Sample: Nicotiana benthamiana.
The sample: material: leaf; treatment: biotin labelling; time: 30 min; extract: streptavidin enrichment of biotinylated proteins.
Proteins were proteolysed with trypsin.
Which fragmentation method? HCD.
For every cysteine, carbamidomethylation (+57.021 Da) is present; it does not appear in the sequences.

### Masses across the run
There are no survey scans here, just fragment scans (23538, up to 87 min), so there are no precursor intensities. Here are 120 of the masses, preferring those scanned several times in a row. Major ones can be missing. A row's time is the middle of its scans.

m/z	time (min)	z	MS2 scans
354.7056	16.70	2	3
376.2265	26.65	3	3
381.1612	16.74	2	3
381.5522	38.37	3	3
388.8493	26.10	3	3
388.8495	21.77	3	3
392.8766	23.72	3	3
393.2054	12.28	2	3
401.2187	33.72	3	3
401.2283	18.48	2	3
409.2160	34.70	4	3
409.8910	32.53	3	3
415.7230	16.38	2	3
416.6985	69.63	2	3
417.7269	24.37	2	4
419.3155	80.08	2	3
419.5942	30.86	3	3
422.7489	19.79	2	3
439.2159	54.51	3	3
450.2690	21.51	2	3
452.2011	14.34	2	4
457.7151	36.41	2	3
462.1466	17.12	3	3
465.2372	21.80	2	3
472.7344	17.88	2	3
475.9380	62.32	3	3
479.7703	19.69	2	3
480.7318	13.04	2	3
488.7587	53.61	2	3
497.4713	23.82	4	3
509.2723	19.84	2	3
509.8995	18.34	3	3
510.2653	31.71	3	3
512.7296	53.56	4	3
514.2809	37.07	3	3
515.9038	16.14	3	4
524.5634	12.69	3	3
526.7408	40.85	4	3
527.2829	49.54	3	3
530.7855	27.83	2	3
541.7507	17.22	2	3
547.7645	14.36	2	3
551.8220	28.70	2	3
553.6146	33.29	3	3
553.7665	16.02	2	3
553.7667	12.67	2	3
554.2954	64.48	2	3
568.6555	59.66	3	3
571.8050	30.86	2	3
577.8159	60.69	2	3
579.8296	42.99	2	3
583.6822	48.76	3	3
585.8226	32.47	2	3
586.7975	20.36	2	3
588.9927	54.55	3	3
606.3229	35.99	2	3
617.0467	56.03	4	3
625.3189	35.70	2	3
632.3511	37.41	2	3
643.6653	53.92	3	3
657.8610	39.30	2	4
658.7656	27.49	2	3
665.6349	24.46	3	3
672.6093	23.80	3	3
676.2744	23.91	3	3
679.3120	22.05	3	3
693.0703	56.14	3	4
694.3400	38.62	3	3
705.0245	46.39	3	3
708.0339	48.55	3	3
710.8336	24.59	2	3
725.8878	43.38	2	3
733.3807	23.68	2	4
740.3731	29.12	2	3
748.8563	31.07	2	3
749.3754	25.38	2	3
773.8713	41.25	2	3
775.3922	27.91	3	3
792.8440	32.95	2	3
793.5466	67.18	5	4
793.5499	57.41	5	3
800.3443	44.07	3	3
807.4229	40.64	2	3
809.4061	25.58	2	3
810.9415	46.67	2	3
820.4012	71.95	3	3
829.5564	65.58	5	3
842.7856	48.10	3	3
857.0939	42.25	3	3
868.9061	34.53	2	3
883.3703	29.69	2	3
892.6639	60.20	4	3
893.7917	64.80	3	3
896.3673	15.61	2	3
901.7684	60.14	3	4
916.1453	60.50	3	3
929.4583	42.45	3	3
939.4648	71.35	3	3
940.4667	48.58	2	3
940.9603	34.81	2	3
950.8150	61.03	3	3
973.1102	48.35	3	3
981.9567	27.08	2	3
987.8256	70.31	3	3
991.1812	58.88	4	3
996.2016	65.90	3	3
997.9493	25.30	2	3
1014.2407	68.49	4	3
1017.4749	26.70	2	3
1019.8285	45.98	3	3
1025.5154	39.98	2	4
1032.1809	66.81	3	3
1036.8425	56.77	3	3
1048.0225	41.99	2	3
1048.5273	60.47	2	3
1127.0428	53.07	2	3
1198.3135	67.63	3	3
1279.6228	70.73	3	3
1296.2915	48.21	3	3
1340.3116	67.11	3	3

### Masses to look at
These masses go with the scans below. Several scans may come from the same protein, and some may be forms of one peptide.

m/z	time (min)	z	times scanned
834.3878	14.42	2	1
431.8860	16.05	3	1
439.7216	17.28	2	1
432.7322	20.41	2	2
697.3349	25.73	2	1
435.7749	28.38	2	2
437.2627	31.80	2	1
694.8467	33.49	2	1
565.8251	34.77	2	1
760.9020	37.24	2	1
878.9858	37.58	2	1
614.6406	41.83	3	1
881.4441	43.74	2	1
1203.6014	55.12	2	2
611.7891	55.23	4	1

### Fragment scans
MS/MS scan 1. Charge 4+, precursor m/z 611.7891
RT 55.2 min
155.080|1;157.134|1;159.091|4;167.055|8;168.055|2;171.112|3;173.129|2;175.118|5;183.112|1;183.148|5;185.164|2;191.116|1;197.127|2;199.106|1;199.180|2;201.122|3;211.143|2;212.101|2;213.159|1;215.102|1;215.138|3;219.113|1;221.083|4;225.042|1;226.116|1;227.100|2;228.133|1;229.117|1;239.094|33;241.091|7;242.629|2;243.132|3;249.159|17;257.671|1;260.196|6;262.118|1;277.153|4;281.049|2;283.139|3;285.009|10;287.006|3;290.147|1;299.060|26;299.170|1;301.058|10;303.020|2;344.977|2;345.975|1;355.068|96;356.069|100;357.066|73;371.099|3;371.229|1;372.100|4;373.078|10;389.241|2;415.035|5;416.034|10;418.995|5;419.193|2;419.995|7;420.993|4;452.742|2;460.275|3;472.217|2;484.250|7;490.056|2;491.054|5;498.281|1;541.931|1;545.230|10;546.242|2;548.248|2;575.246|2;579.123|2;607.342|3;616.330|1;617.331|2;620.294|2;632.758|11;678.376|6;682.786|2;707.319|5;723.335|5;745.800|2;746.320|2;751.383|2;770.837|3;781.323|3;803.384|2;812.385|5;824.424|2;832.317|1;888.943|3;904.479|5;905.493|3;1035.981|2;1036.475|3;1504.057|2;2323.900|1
Ranked matches:
* IYPGGAFDPLGLADDPEAFAELK, carrying a calcium ion in place of two protons (+37.947 Da) at an undetermined site | uncertain, 40%
Protein: Chlorophyll a-b binding protein 36, chloroplastic (CAB36, P27494, Nicotiana tabacum), if the peptide is right
Ions assigned: y2 at 260.196; y3 at 389.241; y4 at 460.275; y5 at 607.342; y6 at 678.376; y8 at 904.479; y8^2 at 452.742; y13^2 at 707.319; y15^2 at 812.385; y20^2 at 1035.981; b2 at 277.153; y3-H2O at 371.229; b8-H2O at 803.384; a2 at 249.159; y20^2+i at 1036.475

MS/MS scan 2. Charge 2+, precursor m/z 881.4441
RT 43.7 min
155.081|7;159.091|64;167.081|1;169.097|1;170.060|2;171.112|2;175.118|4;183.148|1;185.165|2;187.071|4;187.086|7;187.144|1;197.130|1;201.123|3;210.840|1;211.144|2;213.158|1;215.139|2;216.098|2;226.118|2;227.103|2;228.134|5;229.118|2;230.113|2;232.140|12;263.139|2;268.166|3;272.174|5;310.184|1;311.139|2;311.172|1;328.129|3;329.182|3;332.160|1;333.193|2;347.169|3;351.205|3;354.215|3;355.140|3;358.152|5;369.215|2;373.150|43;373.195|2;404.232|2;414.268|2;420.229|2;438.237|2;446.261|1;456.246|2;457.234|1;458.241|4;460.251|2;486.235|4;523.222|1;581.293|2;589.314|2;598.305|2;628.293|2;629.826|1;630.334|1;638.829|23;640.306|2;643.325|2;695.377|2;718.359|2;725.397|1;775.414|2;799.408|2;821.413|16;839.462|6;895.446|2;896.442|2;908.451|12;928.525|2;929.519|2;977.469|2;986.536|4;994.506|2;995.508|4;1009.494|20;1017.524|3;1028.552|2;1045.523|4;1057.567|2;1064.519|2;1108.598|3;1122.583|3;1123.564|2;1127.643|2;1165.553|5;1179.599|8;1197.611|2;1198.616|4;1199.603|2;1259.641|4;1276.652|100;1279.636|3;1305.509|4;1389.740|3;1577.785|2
Ranked matches:
* GEWLPGLTSPTYLDGR | secure, 99%
Protein: Chlorophyll a-b binding protein 4, chloroplastic-like (LOC142176518, A0AC58TTK9, Nicotiana tabacum)
Ions assigned: y1 at 175.118; y2 at 232.140; y3 at 347.169; y4 at 460.251; y7 at 821.413; y8 at 908.451; y9 at 1009.494; y10 at 1122.583; y11 at 1179.599; y12 at 1276.652; y12^2 at 638.829; y13 at 1389.740; y13^2 at 695.377; b2 at 187.071; b3 at 373.150; b4 at 486.235; b6 at 640.306; y11-H2O^2 at 581.293; y12-H2O^2 at 629.826; b3-H2O at 355.140; a4 at 458.241; PG internal at 155.081; GL internal at 171.112; LP-CO internal at 183.148; LT-CO internal at 187.144; LT-H2O internal at 197.130; LD-CO internal at 201.123; LP internal at 211.144; LT internal at 215.139; LD internal at 229.118; LPG internal at 268.166; PGLT internal at 369.215; PGLTS internal at 456.246; imm(W) at 159.091

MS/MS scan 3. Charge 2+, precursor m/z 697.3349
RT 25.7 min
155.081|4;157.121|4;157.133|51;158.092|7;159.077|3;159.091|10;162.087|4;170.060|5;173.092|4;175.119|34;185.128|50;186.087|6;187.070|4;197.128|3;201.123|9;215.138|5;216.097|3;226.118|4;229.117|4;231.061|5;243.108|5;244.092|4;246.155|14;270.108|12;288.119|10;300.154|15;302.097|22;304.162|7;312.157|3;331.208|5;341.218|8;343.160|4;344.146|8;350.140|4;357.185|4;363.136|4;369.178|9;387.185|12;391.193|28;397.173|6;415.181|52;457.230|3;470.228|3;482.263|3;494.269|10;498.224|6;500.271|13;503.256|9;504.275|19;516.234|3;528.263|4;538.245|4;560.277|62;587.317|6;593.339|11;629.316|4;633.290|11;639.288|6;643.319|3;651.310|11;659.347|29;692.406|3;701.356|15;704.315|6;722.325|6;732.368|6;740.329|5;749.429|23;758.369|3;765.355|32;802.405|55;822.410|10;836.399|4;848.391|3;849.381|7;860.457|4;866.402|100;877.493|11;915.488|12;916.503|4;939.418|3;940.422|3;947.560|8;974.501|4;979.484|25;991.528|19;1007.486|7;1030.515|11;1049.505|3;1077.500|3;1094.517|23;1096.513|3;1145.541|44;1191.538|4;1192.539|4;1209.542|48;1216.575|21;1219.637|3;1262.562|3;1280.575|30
Ranked matches:
* IADDITNM[+15.9949]ISER | secure, 99%
Protein: Syntaxin-51-like (LOC104234766, A0A1U7XJR0, Nicotiana sylvestris)
Ions assigned: y1 at 175.119; y2 at 304.162; y3 at 391.193; y4 at 504.275; y5 at 651.310; y6 at 765.355; y7 at 866.402; y8 at 979.484; y9 at 1094.517; y10 at 1209.542; y11 at 1280.575; b2 at 185.128; b3 at 300.154; b4 at 415.181; b5 at 528.263; b6 at 629.316; y1-NH3 at 158.092; y5-CH4SO at 587.317; y6-CH4SO at 701.356; y7-CH4SO at 802.405; y7-H2O at 848.391; y7-NH3 at 849.381; y8-CH4SO at 915.488; y9-CH4SO at 1030.515; y10-CH4SO at 1145.541; y10-H2O at 1191.538; y11-CH4SO at 1216.575; y11-H2O at 1262.562; b4-H2O at 397.173; a2 at 157.133; a4 at 387.185; a5 at 500.271; AD-CO internal at 159.077; AD internal at 187.070; IT-H2O internal at 197.128; IS internal at 201.123; IT internal at 215.138; TN internal at 216.097; DI internal at 229.117; DD internal at 231.061; ADD internal at 302.097; DDI internal at 344.146; y10-H2O+i at 1192.539

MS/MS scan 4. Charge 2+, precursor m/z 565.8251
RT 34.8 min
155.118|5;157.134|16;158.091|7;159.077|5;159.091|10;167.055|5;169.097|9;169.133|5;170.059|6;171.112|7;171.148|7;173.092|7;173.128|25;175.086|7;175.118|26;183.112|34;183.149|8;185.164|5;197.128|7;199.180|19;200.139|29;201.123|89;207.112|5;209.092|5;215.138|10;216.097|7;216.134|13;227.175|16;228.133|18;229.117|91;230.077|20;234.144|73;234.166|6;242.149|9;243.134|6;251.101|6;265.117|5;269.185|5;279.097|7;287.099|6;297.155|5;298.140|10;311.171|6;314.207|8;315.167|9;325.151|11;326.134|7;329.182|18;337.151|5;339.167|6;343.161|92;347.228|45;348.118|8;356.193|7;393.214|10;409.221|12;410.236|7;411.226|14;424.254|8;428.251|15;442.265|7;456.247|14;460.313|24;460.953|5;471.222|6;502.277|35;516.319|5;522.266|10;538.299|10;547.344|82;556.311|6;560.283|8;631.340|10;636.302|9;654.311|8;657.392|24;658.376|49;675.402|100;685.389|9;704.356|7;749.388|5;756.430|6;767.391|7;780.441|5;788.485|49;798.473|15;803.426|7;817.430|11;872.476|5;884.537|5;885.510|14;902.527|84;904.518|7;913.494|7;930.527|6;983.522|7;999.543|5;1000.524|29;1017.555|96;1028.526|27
Ranked matches:
* LDNLQSLLSK | secure, 99%
Protein: Syntaxin-51-like (LOC104234766, A0A1U7XJR0, Nicotiana sylvestris)
Ions assigned: y2 at 234.144; y3 at 347.228; y4 at 460.313; y5 at 547.344; y6 at 675.402; y7 at 788.485; y8 at 902.527; y9 at 1017.555; b2 at 229.117; b3 at 343.161; b4 at 456.247; y2-H2O at 216.134; y6-H2O at 657.392; y6-NH3 at 658.376; y8-NH3 at 885.510; y9-H2O at 999.543; y9-NH3 at 1000.524; b3-H2O at 325.151; b3-NH3 at 326.134; b6-NH3 at 654.311; b7-NH3 at 767.391; a2 at 201.123; a3 at 315.167; a4 at 428.251; LL-CO internal at 199.180; NL-CO internal at 200.139; QS internal at 216.097; LL internal at 227.175; NL internal at 228.133; DN internal at 230.077; LQ internal at 242.149; LQS-H2O internal at 311.171; SLL internal at 314.207; LQS internal at 329.182; NLQ internal at 356.193; LQSL internal at 442.265; DNLQ internal at 471.222

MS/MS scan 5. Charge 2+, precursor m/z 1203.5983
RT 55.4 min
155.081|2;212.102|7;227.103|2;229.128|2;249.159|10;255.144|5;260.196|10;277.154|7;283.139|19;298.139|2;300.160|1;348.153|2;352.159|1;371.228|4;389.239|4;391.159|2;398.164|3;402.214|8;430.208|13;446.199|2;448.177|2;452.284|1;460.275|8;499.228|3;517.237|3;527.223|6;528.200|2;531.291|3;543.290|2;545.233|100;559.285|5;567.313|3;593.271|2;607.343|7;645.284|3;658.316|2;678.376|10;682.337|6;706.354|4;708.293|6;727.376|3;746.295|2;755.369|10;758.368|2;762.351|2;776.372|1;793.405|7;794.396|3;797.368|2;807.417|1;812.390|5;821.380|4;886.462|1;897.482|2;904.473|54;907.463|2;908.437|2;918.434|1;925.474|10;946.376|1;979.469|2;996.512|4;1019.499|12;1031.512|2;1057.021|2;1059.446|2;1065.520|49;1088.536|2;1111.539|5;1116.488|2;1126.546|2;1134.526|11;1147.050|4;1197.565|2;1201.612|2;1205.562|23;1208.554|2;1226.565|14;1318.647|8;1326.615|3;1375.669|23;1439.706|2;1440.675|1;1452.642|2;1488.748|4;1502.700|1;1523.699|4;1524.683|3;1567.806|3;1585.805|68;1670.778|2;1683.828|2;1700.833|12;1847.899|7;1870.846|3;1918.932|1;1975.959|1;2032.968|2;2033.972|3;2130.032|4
Ranked matches:
* IYPGGAFDPLGLADDPEAFAELK | secure, 99%
Protein: Chlorophyll a-b binding protein 36, chloroplastic (CAB36, P27494, Nicotiana tabacum)
Ions assigned: y2 at 260.196; y3 at 389.239; y4 at 460.275; y5 at 607.343; y6 at 678.376; y7 at 807.417; y8 at 904.473; y9 at 1019.499; y10 at 1134.526; y11 at 1205.562; y12 at 1318.647; y13 at 1375.669; y14 at 1488.748; y15 at 1585.805; y15^2 at 793.405; y16 at 1700.833; y17 at 1847.899; y18 at 1918.932; y19 at 1975.959; y20 at 2032.968; y21 at 2130.032; y21^2 at 1065.520; y22^2 at 1147.050; b2 at 277.154; b6 at 559.285; b7 at 706.354; b8 at 821.380; b9 at 918.434; b10 at 1031.512; b11 at 1088.536; b12 at 1201.612; b15 at 1502.700; y3-H2O at 371.228; y8-H2O at 886.462; y15-H2O at 1567.806; y19-H2O^2 at 979.469; a2 at 249.159; a6 at 531.291; PG internal at 155.081; PGG internal at 212.102; PE internal at 227.103; PGGA internal at 283.139; PEA internal at 298.139; EAF internal at 348.153; GAFD internal at 391.159; PGGAF internal at 430.208; PLGLA internal at 452.284; PGGAFD internal at 545.233; PLGLAD internal at 567.313; PEAFAE internal at 645.284; y20+i at 2033.972

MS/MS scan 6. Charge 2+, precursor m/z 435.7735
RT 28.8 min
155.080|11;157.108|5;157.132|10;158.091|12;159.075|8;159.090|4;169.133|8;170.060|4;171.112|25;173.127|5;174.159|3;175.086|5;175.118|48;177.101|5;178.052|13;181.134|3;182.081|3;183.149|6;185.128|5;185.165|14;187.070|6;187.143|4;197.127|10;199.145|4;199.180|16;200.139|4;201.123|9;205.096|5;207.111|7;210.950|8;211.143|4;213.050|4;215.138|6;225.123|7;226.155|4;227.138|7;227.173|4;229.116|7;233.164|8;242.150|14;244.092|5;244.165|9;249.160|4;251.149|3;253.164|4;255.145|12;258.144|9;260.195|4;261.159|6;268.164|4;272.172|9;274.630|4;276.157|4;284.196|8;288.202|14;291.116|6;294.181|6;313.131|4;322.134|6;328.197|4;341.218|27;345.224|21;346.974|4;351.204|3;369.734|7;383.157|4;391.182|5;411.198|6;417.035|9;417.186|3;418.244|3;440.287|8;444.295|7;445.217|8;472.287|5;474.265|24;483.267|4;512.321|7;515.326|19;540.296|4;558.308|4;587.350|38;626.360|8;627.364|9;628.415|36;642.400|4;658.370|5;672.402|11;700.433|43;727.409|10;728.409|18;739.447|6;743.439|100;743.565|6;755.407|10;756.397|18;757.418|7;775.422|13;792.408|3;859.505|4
Ranked matches:
* AVILEGLR | probable, 90%
Protein: Cytochrome P450 89A2-like (LOC104249526, A0A1U7YYN9, Nicotiana sylvestris)
Ions assigned: y1 at 175.118; y2 at 288.202; y3 at 345.224; y4 at 474.265; y5 at 587.350; y5^2 at 294.181; y6 at 700.433; b2 at 171.112; b3 at 284.196; y1-H2O at 157.108; y1-NH3 at 158.091; y3-NH3 at 328.197

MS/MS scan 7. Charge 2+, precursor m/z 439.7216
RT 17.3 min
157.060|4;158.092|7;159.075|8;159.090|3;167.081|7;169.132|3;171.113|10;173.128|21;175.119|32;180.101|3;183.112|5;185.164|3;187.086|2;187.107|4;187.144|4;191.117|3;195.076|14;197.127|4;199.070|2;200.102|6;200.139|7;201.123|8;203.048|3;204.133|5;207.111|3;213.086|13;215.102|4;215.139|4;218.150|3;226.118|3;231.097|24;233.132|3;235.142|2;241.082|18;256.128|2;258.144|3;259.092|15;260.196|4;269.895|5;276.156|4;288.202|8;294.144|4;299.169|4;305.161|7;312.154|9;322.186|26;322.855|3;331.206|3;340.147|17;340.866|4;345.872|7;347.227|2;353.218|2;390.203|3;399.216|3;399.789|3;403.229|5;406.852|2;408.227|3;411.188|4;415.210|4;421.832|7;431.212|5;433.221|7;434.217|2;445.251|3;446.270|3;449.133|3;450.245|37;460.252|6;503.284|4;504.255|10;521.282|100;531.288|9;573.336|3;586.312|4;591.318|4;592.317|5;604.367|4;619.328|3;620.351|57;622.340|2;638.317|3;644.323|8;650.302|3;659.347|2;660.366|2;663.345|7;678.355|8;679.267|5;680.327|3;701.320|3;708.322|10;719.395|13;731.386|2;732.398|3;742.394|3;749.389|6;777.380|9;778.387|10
Ranked matches:
* EEVAQFR | secure, 99%
Protein: Transmembrane 9 superfamily member (LOC104224997, A0A1U7W8T8, Nicotiana sylvestris)
Ions assigned: y1 at 175.119; y2 at 322.186; y3 at 450.245; y4 at 521.282; y5 at 620.351; y6 at 749.389; b2 at 259.092; y1-NH3 at 158.092; y2-NH3 at 305.161; y3-NH3 at 433.221; y4-NH3 at 504.255; y6-H2O at 731.386; b2-H2O at 241.082; b3-H2O at 340.147; b4-H2O at 411.188; a2 at 231.097; p-NH3^2 at 431.212; VA internal at 171.113; AQ internal at 200.102; VAQ internal at 299.169

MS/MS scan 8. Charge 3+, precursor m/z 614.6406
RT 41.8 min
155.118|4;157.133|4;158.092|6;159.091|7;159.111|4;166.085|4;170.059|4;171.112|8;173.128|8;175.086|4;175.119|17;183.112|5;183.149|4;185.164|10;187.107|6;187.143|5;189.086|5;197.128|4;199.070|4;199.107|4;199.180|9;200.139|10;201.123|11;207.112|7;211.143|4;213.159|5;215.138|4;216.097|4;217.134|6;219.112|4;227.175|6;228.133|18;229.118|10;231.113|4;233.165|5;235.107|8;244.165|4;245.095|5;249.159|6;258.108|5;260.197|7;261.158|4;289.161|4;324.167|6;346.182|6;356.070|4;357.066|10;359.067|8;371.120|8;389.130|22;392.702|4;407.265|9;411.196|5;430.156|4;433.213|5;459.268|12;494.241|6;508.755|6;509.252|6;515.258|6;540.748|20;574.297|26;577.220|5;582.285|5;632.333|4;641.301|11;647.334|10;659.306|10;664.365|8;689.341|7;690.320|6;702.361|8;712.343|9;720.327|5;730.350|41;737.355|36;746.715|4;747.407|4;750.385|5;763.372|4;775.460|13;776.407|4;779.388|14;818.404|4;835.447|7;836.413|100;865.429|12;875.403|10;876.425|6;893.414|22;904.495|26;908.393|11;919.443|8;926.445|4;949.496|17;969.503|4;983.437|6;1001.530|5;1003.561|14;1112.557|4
Ranked matches:
* SVHSTFAYLGDQEFLK | secure, 99%
Protein: Oxidoreductase At4g09670 (LOC107793596, A0A1S4A4C6, Nicotiana tabacum)
Ions assigned: y2 at 260.197; y3 at 407.265; y5 at 664.365; y6 at 779.388; y7 at 836.413; y8 at 949.496; y9 at 1112.557; b2 at 187.107; b3 at 324.167; b4 at 411.196; b6 at 659.306; b7 at 730.350; b8 at 893.414; y5-NH3 at 647.334; y7-H2O at 818.404; b5-H2O at 494.241; b6-H2O at 641.301; b7-H2O at 712.343; b8-H2O at 875.403; a2 at 159.111; GDQE internal at 430.156

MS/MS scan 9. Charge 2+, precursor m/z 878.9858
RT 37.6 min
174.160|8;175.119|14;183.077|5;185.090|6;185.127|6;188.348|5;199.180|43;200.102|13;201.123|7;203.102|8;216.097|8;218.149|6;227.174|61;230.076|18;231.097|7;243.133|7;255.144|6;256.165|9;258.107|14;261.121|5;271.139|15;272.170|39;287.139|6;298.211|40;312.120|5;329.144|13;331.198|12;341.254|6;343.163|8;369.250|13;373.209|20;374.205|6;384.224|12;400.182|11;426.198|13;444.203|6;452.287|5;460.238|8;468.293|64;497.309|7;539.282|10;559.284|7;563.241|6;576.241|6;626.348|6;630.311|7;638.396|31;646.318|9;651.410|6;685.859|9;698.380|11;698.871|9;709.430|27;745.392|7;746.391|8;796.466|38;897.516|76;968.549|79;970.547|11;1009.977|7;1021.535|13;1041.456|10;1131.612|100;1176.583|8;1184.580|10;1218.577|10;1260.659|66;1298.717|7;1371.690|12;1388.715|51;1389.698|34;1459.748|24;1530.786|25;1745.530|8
Ranked matches:
* LLAAQEYATSAGLPVPR | secure, 99%
Protein: 1-acylglycerol-3-phosphate O-acyltransferase (LOC104218309, A0A1U7VXG0, Nicotiana sylvestris)
Ions assigned: y1 at 175.119; y2 at 272.170; y4 at 468.293; y6 at 638.396; y7 at 709.430; y8 at 796.466; y9 at 897.516; y10 at 968.549; y11 at 1131.612; y12 at 1260.659; y13 at 1388.715; y14 at 1459.748; y15 at 1530.786; b2 at 227.174; b3 at 298.211; b4 at 369.250; b5 at 497.309; b6 at 626.348; b12 at 1176.583; y2-NH3 at 255.144; y13-NH3 at 1371.690; y13-H2O^2 at 685.859; a2 at 199.180; a4 at 341.254; LA internal at 185.127; AQ internal at 200.102; SAG internal at 216.097; LAA internal at 256.165; QE internal at 258.107; AAQ internal at 271.139; AQE internal at 329.144; LAAQ internal at 384.224; AAQE internal at 400.182

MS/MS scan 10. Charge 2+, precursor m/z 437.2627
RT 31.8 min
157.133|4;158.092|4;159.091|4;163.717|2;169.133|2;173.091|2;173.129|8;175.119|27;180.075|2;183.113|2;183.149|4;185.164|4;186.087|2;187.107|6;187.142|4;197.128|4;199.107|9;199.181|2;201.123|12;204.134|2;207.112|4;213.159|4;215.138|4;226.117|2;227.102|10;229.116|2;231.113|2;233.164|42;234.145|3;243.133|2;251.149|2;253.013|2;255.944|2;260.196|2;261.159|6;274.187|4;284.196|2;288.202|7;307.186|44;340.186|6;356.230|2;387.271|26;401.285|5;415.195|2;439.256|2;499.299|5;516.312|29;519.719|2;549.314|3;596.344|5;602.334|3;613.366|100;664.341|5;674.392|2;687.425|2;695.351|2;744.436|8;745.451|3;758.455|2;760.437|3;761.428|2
Ranked matches:
* LFPEIVR | secure, 99%
Protein: Basic leucine zipper and W2 domain-containing protein 2-like (LOC104210335, A0A1U7UMX2, Nicotiana sylvestris)
Ions assigned: y1 at 175.119; y2 at 274.187; y3 at 387.271; y4 at 516.312; y5 at 613.366; y5^2 at 307.186; y6 at 760.437; b2 at 261.159; y1-NH3 at 158.092; y5-NH3 at 596.344; a2 at 233.164; IV-CO internal at 185.164; PE-CO internal at 199.107; IV internal at 213.159; EI-CO internal at 215.138; PE internal at 227.102; EI internal at 243.133; PEI internal at 340.186; PEIV internal at 439.256

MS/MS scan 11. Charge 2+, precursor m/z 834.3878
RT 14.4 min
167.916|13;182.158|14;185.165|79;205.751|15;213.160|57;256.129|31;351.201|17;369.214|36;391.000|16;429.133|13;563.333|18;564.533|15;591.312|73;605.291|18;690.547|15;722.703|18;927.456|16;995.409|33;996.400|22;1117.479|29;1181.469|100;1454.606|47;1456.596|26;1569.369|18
Ranked matches:
* IVSSVGENEM[+15.9949]DSQQK at M+1 | probable, 85%
Protein: Auxin transport protein BIG isoform X1 (LOC107802006, A0AC58T0U8, Nicotiana tabacum)
Ions assigned: y5 at 605.291; y8 at 995.409; y10 at 1181.469; y13 at 1454.606; b2 at 213.160; y10-CH4SO at 1117.479; b4-H2O at 369.214; a2 at 185.165

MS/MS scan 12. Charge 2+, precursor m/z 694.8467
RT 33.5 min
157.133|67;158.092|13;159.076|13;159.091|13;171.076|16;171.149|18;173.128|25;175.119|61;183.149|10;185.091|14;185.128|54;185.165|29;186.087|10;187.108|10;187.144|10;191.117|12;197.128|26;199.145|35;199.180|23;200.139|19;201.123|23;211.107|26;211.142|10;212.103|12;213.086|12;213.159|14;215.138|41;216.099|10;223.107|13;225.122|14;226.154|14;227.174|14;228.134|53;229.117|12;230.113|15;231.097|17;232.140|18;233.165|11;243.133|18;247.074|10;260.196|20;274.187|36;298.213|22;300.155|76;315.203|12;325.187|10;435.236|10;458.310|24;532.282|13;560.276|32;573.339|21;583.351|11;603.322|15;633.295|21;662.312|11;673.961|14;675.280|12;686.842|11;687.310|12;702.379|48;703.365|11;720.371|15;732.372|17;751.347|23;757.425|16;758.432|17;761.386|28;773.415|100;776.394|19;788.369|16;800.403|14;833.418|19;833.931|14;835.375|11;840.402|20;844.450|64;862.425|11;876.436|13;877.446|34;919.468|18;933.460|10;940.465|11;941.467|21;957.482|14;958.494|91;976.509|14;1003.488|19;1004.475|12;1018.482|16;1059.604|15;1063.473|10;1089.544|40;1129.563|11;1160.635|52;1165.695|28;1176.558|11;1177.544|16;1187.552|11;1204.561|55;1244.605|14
Ranked matches:
* ALDMNAAEDAIVR | secure, 99%
Protein: Thiamine thiazole synthase, chloroplastic (LOC104224143, A0A1U7WHB6, Nicotiana sylvestris)
Ions assigned: y1 at 175.119; y2 at 274.187; y4 at 458.310; y5 at 573.339; y6 at 702.379; y7 at 773.415; y8 at 844.450; y9 at 958.494; y10 at 1089.544; y11 at 1204.561; b2 at 185.128; b3 at 300.155; b7 at 687.310; y1-NH3 at 158.092; y9-NH3 at 941.467; y11-NH3 at 1187.552; a2 at 157.133

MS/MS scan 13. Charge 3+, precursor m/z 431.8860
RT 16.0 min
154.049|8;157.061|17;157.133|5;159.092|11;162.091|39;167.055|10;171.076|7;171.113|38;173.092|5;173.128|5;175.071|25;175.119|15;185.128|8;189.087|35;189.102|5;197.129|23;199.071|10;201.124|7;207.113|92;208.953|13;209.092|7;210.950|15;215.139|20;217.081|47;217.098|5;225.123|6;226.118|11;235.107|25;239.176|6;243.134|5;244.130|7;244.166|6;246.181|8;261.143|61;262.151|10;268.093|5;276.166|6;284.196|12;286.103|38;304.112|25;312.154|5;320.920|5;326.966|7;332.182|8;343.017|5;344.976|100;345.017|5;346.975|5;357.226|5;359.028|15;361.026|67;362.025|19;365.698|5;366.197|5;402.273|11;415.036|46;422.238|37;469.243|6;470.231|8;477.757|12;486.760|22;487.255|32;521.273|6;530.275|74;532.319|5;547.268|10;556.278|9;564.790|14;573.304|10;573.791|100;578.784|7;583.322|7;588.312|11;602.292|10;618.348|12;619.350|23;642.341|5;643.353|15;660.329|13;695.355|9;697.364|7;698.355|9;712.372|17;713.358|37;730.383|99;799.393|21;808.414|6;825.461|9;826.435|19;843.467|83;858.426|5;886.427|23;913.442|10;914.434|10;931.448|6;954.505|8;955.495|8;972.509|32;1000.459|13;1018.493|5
Ranked matches:
* FSSEISRPENK | secure, 99%
Protein: Thylakoid lumenal 29 kDa protein, chloroplastic (LOC104249444, A0A1U7YJA5, Nicotiana sylvestris)
Ions assigned: y4 at 487.255; y4^2 at 244.130; y5 at 643.353; y6 at 730.383; y6^2 at 365.698; y7 at 843.467; y7^2 at 422.238; y8 at 972.509; y8^2 at 486.760; y9^2 at 530.275; y10^2 at 573.791; b2 at 235.107; y4-H2O at 469.243; y6-H2O at 712.372; y6-NH3 at 713.358; y7-H2O at 825.461; y7-NH3 at 826.435; y8-H2O at 954.505; y8-H2O^2 at 477.757; y9-H2O^2 at 521.273; y10-H2O^2 at 564.790; b2-H2O at 217.098; a2 at 207.113; SS-H2O internal at 157.061; IS-CO internal at 173.128; SS internal at 175.071; SE-CO internal at 189.087; SE-H2O internal at 199.071; IS internal at 201.124; EI-CO internal at 215.139; SE internal at 217.081; EI-H2O internal at 225.123; EI internal at 243.134; SSE-H2O internal at 286.103; SSE internal at 304.112; ISR internal at 357.226

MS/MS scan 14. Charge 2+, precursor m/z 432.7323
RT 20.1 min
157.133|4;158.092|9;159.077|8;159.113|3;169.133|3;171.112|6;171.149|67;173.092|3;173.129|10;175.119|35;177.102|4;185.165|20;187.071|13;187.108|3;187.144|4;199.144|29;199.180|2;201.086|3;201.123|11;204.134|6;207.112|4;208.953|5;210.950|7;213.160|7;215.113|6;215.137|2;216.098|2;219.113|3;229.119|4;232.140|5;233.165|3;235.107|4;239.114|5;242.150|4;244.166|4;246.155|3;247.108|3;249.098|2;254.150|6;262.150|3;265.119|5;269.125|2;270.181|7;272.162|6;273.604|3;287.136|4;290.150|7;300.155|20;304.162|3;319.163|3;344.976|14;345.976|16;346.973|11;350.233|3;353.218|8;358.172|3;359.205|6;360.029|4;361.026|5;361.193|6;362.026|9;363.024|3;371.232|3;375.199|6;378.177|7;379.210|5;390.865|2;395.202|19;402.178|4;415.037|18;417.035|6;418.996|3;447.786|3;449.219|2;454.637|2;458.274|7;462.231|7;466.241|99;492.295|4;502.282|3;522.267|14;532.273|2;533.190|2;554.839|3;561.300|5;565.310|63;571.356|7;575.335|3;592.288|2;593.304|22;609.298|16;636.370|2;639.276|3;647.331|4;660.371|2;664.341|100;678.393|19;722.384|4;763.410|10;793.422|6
Ranked matches:
* ADLVAYGR | secure, 99%
Protein: 12-oxophytodienoate reductase (LOC104220906, A0A1U7VUX5, Nicotiana sylvestris)
Ions assigned: y1 at 175.119; y2 at 232.140; y3 at 395.202; y4 at 466.241; y5 at 565.310; y6 at 678.393; y7 at 793.422; b2 at 187.071; b3 at 300.155; y1-NH3 at 158.092; y2-NH3 at 215.113; y3-NH3 at 378.177; y4-NH3 at 449.219; a2 at 159.077; a3 at 272.162
Likely also present: VVAAFAER, charge 2, m/z 431.74; its peaks: b2 at 199.144; b3 at 270.181; y2 at 304.162; y3 at 375.199; y4 at 522.267; y5 at 593.304; y6 at 664.341; y7 at 763.410

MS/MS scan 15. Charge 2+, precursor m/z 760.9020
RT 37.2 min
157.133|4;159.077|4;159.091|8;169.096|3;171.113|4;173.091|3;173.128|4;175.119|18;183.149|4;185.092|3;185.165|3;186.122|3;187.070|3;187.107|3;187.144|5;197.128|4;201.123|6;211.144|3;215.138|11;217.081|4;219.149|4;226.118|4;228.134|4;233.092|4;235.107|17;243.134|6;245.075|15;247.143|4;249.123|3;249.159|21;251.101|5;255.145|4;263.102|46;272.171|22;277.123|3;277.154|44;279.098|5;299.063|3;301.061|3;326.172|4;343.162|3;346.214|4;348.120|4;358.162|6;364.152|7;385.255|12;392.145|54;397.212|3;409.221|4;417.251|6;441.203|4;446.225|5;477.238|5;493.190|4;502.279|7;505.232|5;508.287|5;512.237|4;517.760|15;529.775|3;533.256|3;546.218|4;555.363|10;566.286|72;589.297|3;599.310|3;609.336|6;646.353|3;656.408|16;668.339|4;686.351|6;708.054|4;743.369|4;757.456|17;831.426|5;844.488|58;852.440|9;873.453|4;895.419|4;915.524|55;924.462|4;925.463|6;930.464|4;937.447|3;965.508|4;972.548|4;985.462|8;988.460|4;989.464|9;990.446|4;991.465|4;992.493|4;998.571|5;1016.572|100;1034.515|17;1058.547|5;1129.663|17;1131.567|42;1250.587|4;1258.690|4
Ranked matches:
* FDEITASTTGLLPR | secure, 99%
Protein: Respiratory burst oxidase homolog protein C (LOC107774415, A0A1S3YBQ2, Nicotiana tabacum)
Ions assigned: y1 at 175.119; y2 at 272.171; y3 at 385.255; y5 at 555.363; y6 at 656.408; y7 at 757.456; y8 at 844.488; y9 at 915.524; y10 at 1016.572; y11 at 1129.663; y12 at 1258.690; b2 at 263.102; b3 at 392.145; b4 at 505.232; y2-NH3 at 255.145; y10-H2O at 998.571; a2 at 235.107; a3 at 364.152; AS internal at 159.077; GL internal at 171.113; TA internal at 173.091; LP-CO internal at 183.149; IT-CO internal at 187.144; IT-H2O internal at 197.128; LP internal at 211.144; IT internal at 215.138; DE-CO internal at 217.081; EI internal at 243.134; DE internal at 245.075; DEI internal at 358.162

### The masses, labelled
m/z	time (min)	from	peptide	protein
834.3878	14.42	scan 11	IVSSVGENEM[+15.9949]DSQQK at M+1	Auxin transport protein BIG isoform X1 (A0AC58T0U8)
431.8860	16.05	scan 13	FSSEISRPENK	Thylakoid lumenal 29 kDa protein, chloroplastic (A0A1U7YJA5)
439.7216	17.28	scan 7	EEVAQFR	Transmembrane 9 superfamily member (A0A1U7W8T8)
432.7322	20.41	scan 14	ADLVAYGR	12-oxophytodienoate reductase (A0A1U7VUX5)
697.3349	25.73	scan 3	IADDITNM[+15.9949]ISER	Syntaxin-51-like (A0A1U7XJR0)
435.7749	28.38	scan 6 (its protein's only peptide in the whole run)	AVILEGLR	Cytochrome P450 89A2-like (A0A1U7YYN9) (rests on one peptide)
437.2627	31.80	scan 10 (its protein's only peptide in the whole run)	LFPEIVR	Basic leucine zipper and W2 domain-containing protein 2-like (A0A1U7UMX2) (rests on one peptide)
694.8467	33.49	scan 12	ALDMNAAEDAIVR	Thiamine thiazole synthase, chloroplastic (A0A1U7WHB6)
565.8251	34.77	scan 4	LDNLQSLLSK	Syntaxin-51-like (A0A1U7XJR0)
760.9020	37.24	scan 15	FDEITASTTGLLPR	Respiratory burst oxidase homolog protein C (A0A1S3YBQ2)
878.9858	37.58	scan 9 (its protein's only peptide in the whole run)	LLAAQEYATSAGLPVPR	1-acylglycerol-3-phosphate O-acyltransferase (A0A1U7VXG0) (rests on one peptide)
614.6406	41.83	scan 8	SVHSTFAYLGDQEFLK	Oxidoreductase At4g09670 (A0A1S4A4C6)
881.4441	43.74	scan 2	GEWLPGLTSPTYLDGR	Chlorophyll a-b binding protein 4, chloroplastic-like (A0AC58TTK9)
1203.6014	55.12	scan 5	IYPGGAFDPLGLADDPEAFAELK	CAB36
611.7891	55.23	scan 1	IYPGGAFDPLGLADDPEAFAELK with a calcium ion in place of two protons (+37.947 Da) (unlocalised) (only a guess)	CAB36, if the peptide is right

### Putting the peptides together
- Scans 3 and 4: 2 peptides of Syntaxin-51-like (LOC104234766, A0A1U7XJR0, Nicotiana sylvestris). These scans cover residues 18-29 and 57-66 of its 233 residues.